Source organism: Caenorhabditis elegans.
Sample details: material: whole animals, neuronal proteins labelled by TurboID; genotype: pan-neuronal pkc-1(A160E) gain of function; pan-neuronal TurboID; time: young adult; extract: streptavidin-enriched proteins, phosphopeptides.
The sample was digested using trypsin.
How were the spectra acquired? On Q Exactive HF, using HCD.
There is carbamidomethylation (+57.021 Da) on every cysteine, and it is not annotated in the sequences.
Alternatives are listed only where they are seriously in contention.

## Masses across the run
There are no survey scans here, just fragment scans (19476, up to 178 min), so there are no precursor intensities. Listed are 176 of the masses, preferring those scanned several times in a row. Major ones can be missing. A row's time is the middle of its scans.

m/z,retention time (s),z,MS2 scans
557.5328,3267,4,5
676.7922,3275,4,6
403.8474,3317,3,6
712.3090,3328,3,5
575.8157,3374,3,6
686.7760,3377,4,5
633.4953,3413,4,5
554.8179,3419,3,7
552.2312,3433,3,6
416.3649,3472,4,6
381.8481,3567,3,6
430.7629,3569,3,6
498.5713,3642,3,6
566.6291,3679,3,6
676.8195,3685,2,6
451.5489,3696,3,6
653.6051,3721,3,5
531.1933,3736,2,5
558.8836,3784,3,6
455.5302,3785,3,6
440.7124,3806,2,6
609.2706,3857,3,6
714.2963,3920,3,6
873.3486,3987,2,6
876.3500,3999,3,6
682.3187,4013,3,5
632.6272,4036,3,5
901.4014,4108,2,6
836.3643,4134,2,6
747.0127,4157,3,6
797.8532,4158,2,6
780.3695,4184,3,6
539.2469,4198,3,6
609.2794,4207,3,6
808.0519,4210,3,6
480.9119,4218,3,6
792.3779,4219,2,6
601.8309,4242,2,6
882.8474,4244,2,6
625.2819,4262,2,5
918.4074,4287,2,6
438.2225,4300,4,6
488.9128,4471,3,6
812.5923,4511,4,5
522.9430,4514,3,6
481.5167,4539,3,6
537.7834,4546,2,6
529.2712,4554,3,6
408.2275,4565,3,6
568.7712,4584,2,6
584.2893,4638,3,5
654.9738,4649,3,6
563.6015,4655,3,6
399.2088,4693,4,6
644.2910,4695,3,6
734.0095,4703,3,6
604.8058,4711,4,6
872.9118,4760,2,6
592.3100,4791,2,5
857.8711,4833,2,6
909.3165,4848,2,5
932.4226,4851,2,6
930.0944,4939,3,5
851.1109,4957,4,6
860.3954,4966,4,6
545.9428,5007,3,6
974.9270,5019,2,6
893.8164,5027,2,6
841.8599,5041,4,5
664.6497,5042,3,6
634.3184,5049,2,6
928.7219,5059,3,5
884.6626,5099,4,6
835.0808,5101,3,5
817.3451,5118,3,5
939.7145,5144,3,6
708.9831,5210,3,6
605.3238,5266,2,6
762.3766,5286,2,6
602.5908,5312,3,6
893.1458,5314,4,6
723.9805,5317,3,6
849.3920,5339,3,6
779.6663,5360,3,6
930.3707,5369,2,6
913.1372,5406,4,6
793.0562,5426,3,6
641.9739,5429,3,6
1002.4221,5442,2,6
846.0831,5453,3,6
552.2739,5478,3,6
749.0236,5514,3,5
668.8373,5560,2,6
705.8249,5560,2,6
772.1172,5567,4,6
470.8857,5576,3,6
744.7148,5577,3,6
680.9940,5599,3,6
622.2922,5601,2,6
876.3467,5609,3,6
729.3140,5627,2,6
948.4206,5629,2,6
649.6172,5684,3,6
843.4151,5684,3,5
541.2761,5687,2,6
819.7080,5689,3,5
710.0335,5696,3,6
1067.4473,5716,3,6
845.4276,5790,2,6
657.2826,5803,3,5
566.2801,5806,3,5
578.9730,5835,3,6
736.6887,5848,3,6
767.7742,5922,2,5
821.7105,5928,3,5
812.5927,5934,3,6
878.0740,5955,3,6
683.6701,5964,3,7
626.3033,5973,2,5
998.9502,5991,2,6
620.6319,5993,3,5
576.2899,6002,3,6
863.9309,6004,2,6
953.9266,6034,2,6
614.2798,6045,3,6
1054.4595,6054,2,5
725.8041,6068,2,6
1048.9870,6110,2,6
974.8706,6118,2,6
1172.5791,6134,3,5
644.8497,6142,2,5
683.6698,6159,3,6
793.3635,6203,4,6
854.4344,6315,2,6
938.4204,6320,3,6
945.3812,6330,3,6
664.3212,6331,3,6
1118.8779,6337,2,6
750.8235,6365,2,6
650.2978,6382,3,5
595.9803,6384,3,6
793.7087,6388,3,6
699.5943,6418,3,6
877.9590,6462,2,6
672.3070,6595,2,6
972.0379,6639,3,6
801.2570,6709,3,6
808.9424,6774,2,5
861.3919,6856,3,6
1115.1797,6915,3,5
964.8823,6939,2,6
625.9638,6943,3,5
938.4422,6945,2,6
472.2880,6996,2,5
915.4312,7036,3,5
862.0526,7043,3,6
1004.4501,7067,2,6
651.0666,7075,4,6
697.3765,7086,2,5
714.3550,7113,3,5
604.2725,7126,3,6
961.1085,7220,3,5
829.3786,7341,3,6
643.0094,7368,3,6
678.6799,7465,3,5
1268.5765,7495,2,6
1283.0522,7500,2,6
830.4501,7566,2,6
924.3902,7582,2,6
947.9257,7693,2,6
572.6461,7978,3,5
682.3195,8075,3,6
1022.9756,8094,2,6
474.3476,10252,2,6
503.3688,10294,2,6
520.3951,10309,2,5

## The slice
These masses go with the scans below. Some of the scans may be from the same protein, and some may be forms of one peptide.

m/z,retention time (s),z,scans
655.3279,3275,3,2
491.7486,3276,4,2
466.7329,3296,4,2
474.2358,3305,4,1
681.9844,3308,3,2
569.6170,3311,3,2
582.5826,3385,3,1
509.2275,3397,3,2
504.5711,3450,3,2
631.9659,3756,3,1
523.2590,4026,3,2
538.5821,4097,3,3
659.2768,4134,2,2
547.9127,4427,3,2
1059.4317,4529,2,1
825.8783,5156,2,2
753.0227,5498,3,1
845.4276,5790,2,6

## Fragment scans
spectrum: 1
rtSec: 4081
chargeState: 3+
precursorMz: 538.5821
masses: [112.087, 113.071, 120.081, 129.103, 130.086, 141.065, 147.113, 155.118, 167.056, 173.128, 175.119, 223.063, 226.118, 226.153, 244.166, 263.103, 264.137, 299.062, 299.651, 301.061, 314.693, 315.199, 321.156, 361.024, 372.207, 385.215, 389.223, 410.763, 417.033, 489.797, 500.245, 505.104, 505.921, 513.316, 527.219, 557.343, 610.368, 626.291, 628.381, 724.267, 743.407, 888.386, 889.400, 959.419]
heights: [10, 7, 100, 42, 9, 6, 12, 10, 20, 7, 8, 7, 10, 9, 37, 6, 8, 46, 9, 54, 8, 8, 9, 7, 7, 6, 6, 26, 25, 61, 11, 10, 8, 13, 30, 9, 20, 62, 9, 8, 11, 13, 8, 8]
Putative peptide: S[Phospho]ADRDVFDANKAPK (0.99)
From: Muscle M-line assembly protein unc-89 (unc-89, O01761)
Fragment annotation:
147.113	y1
244.166	y2
557.343	y5
628.381	y6
314.693	y6^2
743.407	y7
372.207	y7^2
724.267	b6
129.103	y1-H2O
130.086	y1-NH3
226.153	y2-H2O
141.065	b2-H3PO4
527.219	b5-H3PO4
626.291	b6-H3PO4
888.386	b8-H3PO4
959.419	b9-H3PO4
505.921	parent-H3PO4^3
263.103	internal FD
112.087	Imm-R-NH3
120.081	Imm-F

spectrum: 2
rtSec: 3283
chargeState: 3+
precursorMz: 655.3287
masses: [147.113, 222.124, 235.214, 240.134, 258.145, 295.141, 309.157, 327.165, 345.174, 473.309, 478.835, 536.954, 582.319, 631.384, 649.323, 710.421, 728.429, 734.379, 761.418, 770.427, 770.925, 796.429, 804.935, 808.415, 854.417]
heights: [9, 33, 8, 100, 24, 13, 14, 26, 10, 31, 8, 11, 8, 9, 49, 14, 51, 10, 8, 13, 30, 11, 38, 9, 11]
Putative peptide: EKS[Phospho]PQTVEEKPASPTKK (0.70); EKSPQT[Phospho]VEEKPASPTKK (0.10); EKSPQTVEEKPAS[Phospho]PTKK (0.10)
From: Muscle M-line assembly protein unc-89 (unc-89, O01761)
Fragment annotation under the best match:
147.113	y1
473.309	y4
631.384	y6
728.429	y7
770.427	y14^2
258.145	b2
710.421	y7-H2O
761.418	y14-H2O^2
804.935	y15-H3PO4^2
240.134	b2-H2O
327.165	b3-H3PO4
649.323	parent-H2O^3

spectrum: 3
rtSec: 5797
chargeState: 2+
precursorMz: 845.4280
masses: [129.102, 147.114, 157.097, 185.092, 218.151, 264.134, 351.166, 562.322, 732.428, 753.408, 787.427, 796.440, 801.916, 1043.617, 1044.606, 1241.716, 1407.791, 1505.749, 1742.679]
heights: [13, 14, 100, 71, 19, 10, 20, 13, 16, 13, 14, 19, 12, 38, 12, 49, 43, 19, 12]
Putative peptide: SPPS[Phospho]PTPTLGISSGLAK (0.99)
From: Probable ATP-dependent RNA helicase spindle-E (ythc-2, Q20644)
Fragment annotation:
147.114	y1
218.151	y2
562.322	y6
732.428	y8
1043.617	y11
1241.716	y13
801.916	y16^2
185.092	b2
129.102	y1-H2O
1407.791	y15-H3PO4
264.134	b3-H2O
351.166	b4-H3PO4
157.097	a2
796.440	parent-H3PO4^2

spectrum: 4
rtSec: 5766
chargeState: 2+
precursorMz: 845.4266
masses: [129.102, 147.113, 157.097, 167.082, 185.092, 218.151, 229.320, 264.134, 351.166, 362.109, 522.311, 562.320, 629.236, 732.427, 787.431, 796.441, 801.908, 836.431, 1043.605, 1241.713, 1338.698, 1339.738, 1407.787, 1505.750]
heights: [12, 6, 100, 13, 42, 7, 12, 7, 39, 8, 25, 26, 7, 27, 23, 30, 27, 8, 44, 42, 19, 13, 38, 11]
Same precursor as scan 3. The peaks in common include that scan's b2, y1, y2, y6, y8, y11, y13 and y16^2.
Putative peptide: SPPS[Phospho]PTPTLGISSGLAK (0.98)
From: Probable ATP-dependent RNA helicase spindle-E (ythc-2, Q20644)
Fragment annotation:
147.113	y1
218.151	y2
562.320	y6
732.427	y8
1043.605	y11
522.311	y11^2
1241.713	y13
1505.750	y15
801.908	y16^2
185.092	b2
129.102	y1-H2O
1407.787	y15-H3PO4
167.082	b2-H2O
264.134	b3-H2O
351.166	b4-H3PO4
629.236	b6-H2O
157.097	a2
796.441	parent-H3PO4^2
836.431	parent-H2O^2
362.109	internal PPS[Phospho]

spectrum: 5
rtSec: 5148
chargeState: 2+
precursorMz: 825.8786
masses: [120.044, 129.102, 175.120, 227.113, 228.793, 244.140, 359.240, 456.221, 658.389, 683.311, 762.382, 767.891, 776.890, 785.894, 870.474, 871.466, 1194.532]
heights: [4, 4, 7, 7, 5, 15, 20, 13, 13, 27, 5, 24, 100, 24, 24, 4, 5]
Putative peptide: SRPDASS[Phospho]PDLADLAR (0.85); SRPDAS[Phospho]SPDLADLAR (0.05)
From: Tudor domain-containing protein (rsd-6, Q19491)
Fragment annotation under the best match:
175.120	y1
359.240	y3
658.389	y6
870.474	y8
244.140	b2
456.221	b4
227.113	b2-NH3
683.311	b7-H3PO4
1194.532	b12-H3PO4
776.890	parent-H3PO4^2

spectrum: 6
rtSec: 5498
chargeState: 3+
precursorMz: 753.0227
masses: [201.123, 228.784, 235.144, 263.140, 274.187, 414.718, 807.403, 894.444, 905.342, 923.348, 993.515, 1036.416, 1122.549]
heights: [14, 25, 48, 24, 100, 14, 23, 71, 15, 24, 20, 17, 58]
Putative peptide: EKS[Phospho]PDATNIVEVSSETTIEK (0.85)
From: Muscle M-line assembly protein unc-89 (unc-89, O01761)
Fragment annotation:
807.403	y7
894.444	y8
993.515	y9
1122.549	y10
923.348	b8
1036.416	b9
905.342	b8-H2O

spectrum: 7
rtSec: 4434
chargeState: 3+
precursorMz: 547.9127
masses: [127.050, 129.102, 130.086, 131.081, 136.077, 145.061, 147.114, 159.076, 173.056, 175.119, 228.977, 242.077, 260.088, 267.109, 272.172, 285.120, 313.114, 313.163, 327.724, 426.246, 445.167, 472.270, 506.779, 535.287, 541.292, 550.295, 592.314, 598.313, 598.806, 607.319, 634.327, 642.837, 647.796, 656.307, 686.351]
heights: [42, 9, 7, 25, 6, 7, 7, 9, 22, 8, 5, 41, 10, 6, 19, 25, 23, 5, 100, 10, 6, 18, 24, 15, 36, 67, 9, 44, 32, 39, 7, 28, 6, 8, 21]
Putative peptide: GDSANSS[Phospho]SSDIRIPR (0.85); GDSANS[Phospho]SSSDIRIPR (0.05)
From: Cytoplasmic FMR1-interacting protein homolog (gex-2, O44518)
Fragment annotation under the best match:
175.119	y1
272.172	y2
327.724	y5^2
472.270	y8^2
656.307	y11^2
173.056	b2
260.088	b3
445.167	b5
506.779	y9-H3PO4^2
550.295	y10-H3PO4^2
607.319	y11-H3PO4^2
647.796	y11-NH3^2
642.837	y12-H3PO4^2
686.351	y13-H3PO4^2
242.077	b3-H2O
313.114	b4-H2O
145.061	a2
131.081	internal SA-CO
159.076	internal SA

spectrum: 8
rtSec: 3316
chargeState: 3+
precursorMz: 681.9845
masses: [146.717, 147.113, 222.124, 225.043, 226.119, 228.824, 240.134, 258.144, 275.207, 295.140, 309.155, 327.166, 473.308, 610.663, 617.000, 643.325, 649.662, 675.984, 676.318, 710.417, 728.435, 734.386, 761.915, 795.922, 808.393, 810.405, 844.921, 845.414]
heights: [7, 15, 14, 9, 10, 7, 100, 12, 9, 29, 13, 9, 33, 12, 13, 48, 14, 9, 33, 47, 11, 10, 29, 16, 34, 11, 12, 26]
Putative peptide: EKS[Phospho]PQTVEEKPAS[Phospho]PTKK (0.85)
From: Muscle M-line assembly protein unc-89 (unc-89, O01761)
Fragment annotation:
147.113	y1
275.207	y2
473.308	y4
808.393	y7
810.405	y14^2
258.144	b2
710.417	y7-H3PO4
844.921	y15-H3PO4^2
240.134	b2-H2O
327.166	b3-H3PO4
675.984	parent-H2O^3
226.119	internal PQ

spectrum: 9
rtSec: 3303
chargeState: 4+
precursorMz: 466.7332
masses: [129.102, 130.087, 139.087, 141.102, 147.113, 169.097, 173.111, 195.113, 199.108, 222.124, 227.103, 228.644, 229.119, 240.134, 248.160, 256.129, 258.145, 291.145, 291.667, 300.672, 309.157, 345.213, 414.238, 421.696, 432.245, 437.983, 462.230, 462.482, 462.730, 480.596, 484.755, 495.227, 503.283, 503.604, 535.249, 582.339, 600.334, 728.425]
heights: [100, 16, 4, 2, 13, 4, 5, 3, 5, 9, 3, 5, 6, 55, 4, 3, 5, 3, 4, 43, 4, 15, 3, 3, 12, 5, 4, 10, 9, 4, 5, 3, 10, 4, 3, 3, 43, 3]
Putative peptide: EKS[Phospho]PEKVEEKPASPTK (0.99)
From: Muscle M-line assembly protein unc-89 (unc-89, O01761)
Fragment annotation:
147.113	y1
248.160	y2
345.213	y3
173.111	y3^2
432.245	y4
503.283	y5
600.334	y6
300.672	y6^2
728.425	y7
480.596	y13^3
258.145	b2
129.102	y1-H2O
130.087	y1-NH3
414.238	y4-H2O
291.667	y6-H2O^2
484.755	y9-H2O^2
240.134	b2-H2O
462.230	parent-H2O^4
141.102	internal PA-CO
169.097	internal PA
199.108	internal PT
227.103	internal PE
229.119	internal VE
256.129	internal PAS

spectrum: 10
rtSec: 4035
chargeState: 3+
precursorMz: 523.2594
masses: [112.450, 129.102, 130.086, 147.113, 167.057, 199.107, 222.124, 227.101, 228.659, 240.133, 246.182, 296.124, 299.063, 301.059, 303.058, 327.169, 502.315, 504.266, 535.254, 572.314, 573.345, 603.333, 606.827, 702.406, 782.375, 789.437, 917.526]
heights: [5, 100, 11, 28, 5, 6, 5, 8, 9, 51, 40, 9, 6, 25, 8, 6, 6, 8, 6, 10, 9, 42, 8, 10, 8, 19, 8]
Putative peptide: EKS[Phospho]PEKSVVEEVK (0.99)
From: Muscle M-line assembly protein unc-89 (unc-89, O01761)
Fragment annotation:
147.113	y1
246.182	y2
504.266	y4
603.333	y5
702.406	y6
789.437	y7
917.526	y8
572.314	y10^2
129.102	y1-H2O
130.086	y1-NH3
606.827	y11-H3PO4^2
240.133	b2-H2O
327.169	b3-H3PO4
199.107	internal PE-CO
227.101	internal PE

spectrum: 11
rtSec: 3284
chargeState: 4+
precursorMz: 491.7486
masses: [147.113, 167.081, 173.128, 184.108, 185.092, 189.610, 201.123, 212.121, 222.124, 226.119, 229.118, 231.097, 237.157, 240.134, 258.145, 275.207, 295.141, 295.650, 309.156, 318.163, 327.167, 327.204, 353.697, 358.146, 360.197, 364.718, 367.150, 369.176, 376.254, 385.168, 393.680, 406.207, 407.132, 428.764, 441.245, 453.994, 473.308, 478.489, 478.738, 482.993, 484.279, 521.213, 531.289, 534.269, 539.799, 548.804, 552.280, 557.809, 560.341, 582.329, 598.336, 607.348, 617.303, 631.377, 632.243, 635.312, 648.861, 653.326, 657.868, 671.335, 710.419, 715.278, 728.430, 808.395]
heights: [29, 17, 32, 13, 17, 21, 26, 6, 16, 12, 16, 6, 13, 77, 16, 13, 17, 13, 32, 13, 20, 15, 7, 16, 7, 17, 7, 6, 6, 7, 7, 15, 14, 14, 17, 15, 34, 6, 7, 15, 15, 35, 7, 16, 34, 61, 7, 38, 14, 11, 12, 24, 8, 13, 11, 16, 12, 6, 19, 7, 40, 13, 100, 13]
Against scan 8, this peptide measures about 79.97 Da lighter. Recurring here: scan 8's b2, y1, y2 and y4. Shifted by that mass: that scan's y7 to 728.430.
Putative peptide: EKS[Phospho]PQTVEEKPASPTKK (0.99)
From: Muscle M-line assembly protein unc-89 (unc-89, O01761)
Fragment annotation:
147.113	y1
275.207	y2
376.254	y3
473.308	y4
237.157	y4^2
560.341	y5
631.377	y6
728.430	y7
364.718	y7^2
428.764	y8^2
557.809	y10^2
607.348	y11^2
657.868	y12^2
258.145	b2
710.419	y7-H2O
484.279	y9-H2O^2
548.804	y10-H2O^2
598.336	y11-H2O^2
648.861	y12-H2O^2
240.134	b2-H2O
327.167	b3-H3PO4
407.132	b3-H2O
552.280	b5-H3PO4
632.243	b5-H2O
653.326	b6-H3PO4
367.150	b6-H2O^2
167.081	internal SP-H2O
173.128	internal TV-CO
185.092	internal SP
201.123	internal TV
226.119	internal PQ
229.118	internal VE
327.204	internal PTK
521.213	internal KS[Phospho]PQ
582.329	internal PASPTK

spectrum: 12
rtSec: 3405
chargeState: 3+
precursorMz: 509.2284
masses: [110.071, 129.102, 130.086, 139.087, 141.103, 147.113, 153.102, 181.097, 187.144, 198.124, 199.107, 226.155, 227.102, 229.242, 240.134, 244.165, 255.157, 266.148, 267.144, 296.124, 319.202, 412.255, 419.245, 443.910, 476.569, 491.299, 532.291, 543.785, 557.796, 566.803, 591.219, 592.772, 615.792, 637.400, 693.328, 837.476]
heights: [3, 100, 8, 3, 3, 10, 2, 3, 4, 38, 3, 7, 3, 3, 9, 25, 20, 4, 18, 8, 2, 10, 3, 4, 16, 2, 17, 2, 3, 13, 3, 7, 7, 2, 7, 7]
Putative peptide: S[Phospho]KS[Phospho]PEAEKPPAPK (0.99)
From: Muscle M-line assembly protein unc-89 (unc-89, O01761)
Fragment annotation:
147.113	y1
244.165	y2
412.255	y4
255.157	y5^2
637.400	y6
319.202	y6^2
837.476	y8
419.245	y8^2
532.291	y10^2
615.792	y11^2
129.102	y1-H2O
130.086	y1-NH3
226.155	y2-H2O
566.803	y11-H3PO4^2
198.124	b2-H3PO4
591.219	b5-H3PO4
592.772	b11-H3PO4^2
476.569	parent-H3PO4^3
199.107	internal PE-CO
227.102	internal PE
266.148	internal PPA

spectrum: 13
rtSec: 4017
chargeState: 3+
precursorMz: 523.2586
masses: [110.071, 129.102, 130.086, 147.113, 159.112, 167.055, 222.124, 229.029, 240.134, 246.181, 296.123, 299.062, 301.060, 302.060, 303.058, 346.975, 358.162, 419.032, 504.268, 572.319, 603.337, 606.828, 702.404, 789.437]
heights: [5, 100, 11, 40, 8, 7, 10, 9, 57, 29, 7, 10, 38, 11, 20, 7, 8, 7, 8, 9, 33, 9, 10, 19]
The same precursor as scan 10 and at about the same time. The peaks in common include scan 10's y1, y2, y4, y5, y6, y7 and y10^2.
Putative peptide: EKS[Phospho]PEKSVVEEVK (0.99)
From: Muscle M-line assembly protein unc-89 (unc-89, O01761)
Fragment annotation:
147.113	y1
246.181	y2
504.268	y4
603.337	y5
702.404	y6
789.437	y7
572.319	y10^2
129.102	y1-H2O
130.086	y1-NH3
606.828	y11-H3PO4^2
240.134	b2-H2O
358.162	internal VEE

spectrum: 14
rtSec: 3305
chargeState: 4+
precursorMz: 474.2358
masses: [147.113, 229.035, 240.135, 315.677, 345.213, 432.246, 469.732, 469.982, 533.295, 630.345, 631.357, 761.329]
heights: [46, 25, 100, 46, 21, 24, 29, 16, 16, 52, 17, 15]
Putative peptide: EKS[Phospho]PEKVEEKPTSPTK (0.90)
From: Muscle M-line assembly protein unc-89 (unc-89, O01761)
Fragment annotation:
147.113	y1
345.213	y3
432.246	y4
533.295	y5
630.345	y6
315.677	y6^2
240.135	b2-H2O
761.329	b6-H2O
469.732	parent-H2O^4
469.982	parent-NH3^4

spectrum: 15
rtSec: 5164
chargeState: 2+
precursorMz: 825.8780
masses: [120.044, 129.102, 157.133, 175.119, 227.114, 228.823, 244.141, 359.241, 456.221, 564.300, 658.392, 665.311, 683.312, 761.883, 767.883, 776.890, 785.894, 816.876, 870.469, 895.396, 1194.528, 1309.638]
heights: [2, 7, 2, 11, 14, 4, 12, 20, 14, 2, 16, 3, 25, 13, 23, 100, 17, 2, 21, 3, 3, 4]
The same precursor as scan 5 and at about the same time. Shared peaks include that scan's b2, b4, y1, y3, y6 and y8.
Putative peptide: SRPDASS[Phospho]PDLADLAR (0.85); SRPDAS[Phospho]SPDLADLAR (0.05)
From: Tudor domain-containing protein (rsd-6, Q19491)
Fragment annotation under the best match:
175.119	y1
359.241	y3
658.392	y6
870.469	y8
244.141	b2
456.221	b4
1309.638	y13-H3PO4
227.114	b2-NH3
683.312	b7-H3PO4
895.396	b9-H3PO4
776.890	parent-H3PO4^2
816.876	parent-H2O^2

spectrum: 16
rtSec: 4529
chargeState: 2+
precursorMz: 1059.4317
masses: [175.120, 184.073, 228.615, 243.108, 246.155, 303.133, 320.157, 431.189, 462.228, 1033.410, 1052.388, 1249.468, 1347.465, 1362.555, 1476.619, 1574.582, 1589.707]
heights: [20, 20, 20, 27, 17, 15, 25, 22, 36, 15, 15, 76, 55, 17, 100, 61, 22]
Putative peptide: STNQLGGISEES[Phospho]EEDSEAR (0.95)
From: Muscle M-line assembly protein unc-89 (unc-89, O01761)
Fragment annotation:
175.120	y1
246.155	y2
462.228	y4
1347.465	y11
1574.582	y14
303.133	b3
431.189	b4
1033.410	y9-H3PO4
1249.468	y11-H3PO4
1362.555	y12-H3PO4
1476.619	y14-H3PO4
1589.707	y15-H3PO4
243.108	internal NQ

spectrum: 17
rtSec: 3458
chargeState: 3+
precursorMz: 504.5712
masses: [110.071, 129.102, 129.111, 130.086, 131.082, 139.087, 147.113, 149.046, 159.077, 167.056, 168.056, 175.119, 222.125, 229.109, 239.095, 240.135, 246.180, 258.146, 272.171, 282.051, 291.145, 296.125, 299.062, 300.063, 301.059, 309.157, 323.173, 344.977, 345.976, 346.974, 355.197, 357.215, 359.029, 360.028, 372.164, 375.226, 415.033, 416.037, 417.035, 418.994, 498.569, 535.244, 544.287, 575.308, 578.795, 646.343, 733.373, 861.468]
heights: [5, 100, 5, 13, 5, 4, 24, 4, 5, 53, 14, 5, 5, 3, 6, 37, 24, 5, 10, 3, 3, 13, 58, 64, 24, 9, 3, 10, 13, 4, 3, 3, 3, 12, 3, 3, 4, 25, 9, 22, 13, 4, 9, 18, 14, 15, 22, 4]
Putative peptide: EKS[Phospho]PEKSAAEEVK (0.99)
From: Muscle M-line assembly protein unc-89 (unc-89, O01761)
Fragment annotation:
147.113	y1
246.180	y2
375.226	y3
575.308	y5
646.343	y6
733.373	y7
861.468	y8
544.287	y10^2
258.146	b2
129.102	y1-H2O
130.086	y1-NH3
357.215	y3-H2O
578.795	y11-H3PO4^2
240.135	b2-H2O
498.569	parent-H2O^3
355.197	internal PEK

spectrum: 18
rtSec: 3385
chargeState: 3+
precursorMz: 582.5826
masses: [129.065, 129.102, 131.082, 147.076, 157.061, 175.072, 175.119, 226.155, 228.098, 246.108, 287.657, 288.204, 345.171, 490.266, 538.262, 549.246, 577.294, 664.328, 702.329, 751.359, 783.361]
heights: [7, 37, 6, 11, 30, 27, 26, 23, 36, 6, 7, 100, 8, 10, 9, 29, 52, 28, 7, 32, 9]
Putative peptide: SSAPKGDS[Phospho]ANSSSSDIR (0.80); SS[Phospho]APKGDSANSSSSDIR (0.10); S[Phospho]SAPKGDSANSSSSDIR (0.05)
From: Cytoplasmic FMR1-interacting protein homolog (gex-2, O44518)
Fragment annotation under the best match:
175.119	y1
288.204	y2
490.266	y4
577.294	y5
664.328	y6
751.359	y7
175.072	b2
246.108	b3
157.061	b2-H2O
228.098	b3-H2O
783.361	b9-H3PO4
147.076	a2
226.155	internal PK

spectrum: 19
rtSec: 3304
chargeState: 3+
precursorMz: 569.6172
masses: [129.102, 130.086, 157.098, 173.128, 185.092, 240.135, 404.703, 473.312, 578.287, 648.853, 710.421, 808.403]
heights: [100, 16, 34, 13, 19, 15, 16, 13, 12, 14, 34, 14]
Putative peptide: SPQTVEEKPAS[Phospho]PTKK (0.90)
From: Muscle M-line assembly protein unc-89 (unc-89, O01761)
Fragment annotation:
473.312	y4
808.403	y7
404.703	y7^2
185.092	b2
129.102	y1-H2O
130.086	y1-NH3
710.421	y7-H3PO4
648.853	y12-H3PO4^2
157.098	a2

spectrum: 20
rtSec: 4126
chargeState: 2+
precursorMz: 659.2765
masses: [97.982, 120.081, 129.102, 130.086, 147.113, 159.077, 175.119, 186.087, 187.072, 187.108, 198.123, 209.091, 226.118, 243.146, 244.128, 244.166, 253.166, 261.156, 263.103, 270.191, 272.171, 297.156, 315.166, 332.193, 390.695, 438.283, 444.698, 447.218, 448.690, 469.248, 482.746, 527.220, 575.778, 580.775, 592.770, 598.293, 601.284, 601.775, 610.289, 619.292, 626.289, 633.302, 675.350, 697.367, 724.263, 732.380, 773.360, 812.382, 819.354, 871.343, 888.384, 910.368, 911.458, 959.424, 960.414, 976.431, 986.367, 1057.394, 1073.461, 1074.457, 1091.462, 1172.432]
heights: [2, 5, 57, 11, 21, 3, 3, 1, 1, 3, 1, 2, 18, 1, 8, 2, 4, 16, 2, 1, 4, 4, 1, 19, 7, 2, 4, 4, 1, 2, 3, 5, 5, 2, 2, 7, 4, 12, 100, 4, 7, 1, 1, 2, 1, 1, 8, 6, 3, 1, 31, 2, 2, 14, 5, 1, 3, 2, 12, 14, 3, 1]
Against scan 1, the neutral mass is about 296.19 Da lighter. Recurring here: scan 1's b6 and y1. Shifted by that mass: that scan's y5 to 261.156 (y2 here), y6 to 332.193 (y3 here), y7 to 447.218 (y4 here).
Putative peptide: S[Phospho]ADRDVFDANK (0.99)
From: Muscle M-line assembly protein unc-89 (unc-89, O01761)
Fragment annotation:
147.113	y1
261.156	y2
332.193	y3
447.218	y4
482.746	y8^2
575.778	y10^2
724.263	b6
871.343	b7
986.367	b8
1057.394	b9
129.102	y1-H2O
130.086	y1-NH3
243.146	y2-H2O
244.128	y2-NH3
315.166	y3-NH3
675.350	y6-H2O
527.220	b5-H3PO4
626.289	b6-H3PO4
773.360	b7-H3PO4
888.384	b8-H3PO4
444.698	b8-H3PO4^2
959.424	b9-H3PO4
1073.461	b10-H3PO4
610.289	parent-H3PO4^2
159.077	internal AD-CO
186.087	internal AN
187.072	internal AD
263.103	internal FD
120.081	Imm-F
1074.457	b10-H3PO4 13C

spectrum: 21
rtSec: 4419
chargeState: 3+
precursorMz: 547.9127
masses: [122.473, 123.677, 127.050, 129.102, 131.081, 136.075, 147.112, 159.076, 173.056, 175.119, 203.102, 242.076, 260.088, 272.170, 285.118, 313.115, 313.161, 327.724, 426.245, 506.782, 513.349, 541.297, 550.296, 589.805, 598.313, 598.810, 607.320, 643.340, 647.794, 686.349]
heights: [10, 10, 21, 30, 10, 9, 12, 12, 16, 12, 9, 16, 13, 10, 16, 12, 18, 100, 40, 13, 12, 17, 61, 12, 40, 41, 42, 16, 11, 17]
Putative peptide: GDSANSS[Phospho]SSDIRIPR (0.45); GDSANSSS[Phospho]SDIRIPR (0.30); GDSANSSSS[Phospho]DIRIPR (0.20)
From: Cytoplasmic FMR1-interacting protein homolog (gex-2, O44518)
Fragment annotation under the best match:
175.119	y1
272.170	y2
327.724	y5^2
173.056	b2
260.088	b3
506.782	y9-H3PO4^2
550.296	y10-H3PO4^2
607.320	y11-H3PO4^2
647.794	y11-NH3^2
686.349	y13-H3PO4^2
242.076	b3-H2O
313.115	b4-H2O
131.081	internal SA-CO
159.076	internal SA

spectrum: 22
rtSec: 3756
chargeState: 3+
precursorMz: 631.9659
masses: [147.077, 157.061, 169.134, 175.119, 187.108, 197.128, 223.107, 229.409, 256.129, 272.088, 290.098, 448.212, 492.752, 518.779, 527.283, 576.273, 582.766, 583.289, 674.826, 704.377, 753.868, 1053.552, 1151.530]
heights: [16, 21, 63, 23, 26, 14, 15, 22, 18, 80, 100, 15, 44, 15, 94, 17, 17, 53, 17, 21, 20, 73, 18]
Putative peptide: unassigned

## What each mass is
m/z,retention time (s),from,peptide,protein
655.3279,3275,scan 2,EKS[Phospho]PQTVEEKPASPTKK (site uncertain),unc-89
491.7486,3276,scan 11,EKS[Phospho]PQTVEEKPASPTKK,unc-89
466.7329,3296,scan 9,EKS[Phospho]PEKVEEKPASPTK,unc-89
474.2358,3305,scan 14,EKS[Phospho]PEKVEEKPTSPTK,unc-89
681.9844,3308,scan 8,EKS[Phospho]PQTVEEKPAS[Phospho]PTKK,unc-89
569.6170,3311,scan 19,SPQTVEEKPAS[Phospho]PTKK,unc-89
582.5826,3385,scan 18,SSAPKGDS[Phospho]ANSSSSDIR (site uncertain),gex-2
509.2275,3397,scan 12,S[Phospho]KS[Phospho]PEAEKPPAPK,unc-89
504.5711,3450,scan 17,EKS[Phospho]PEKSAAEEVK,unc-89
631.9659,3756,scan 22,unlabelled,-
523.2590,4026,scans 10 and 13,EKS[Phospho]PEKSVVEEVK,unc-89
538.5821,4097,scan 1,S[Phospho]ADRDVFDANKAPK,unc-89
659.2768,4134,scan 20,S[Phospho]ADRDVFDANK,unc-89
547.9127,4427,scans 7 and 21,GDSANSS[Phospho]SSDIRIPR (site uncertain),gex-2
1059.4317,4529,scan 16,STNQLGGISEES[Phospho]EEDSEAR,unc-89
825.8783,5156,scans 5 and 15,SRPDASS[Phospho]PDLADLAR (site uncertain),rsd-6
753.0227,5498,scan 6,EKS[Phospho]PDATNIVEVSSETTIEK,unc-89
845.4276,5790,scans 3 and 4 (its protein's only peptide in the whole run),SPPS[Phospho]PTPTLGISSGLAK,ythc-2 (rests on one peptide)

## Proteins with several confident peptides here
- Scans 1, 2, 6, 8, 9, 10, 11, 12, 13, 14, 16, 17, 19 and 20: 11 peptides of Muscle M-line assembly protein unc-89 (unc-89, O01761). These scans cover residues 1487-1506, 1564-1579, 1656-1671, 1691-1720, 1741-1753, 1874-1886, 5803-5816 and 7746-7764 of its 8081 residues.
- Scans 7, 18 and 21: 2 peptides of Cytoplasmic FMR1-interacting protein homolog (gex-2, O44518). These scans cover residues 531-550 of its 1262 residues.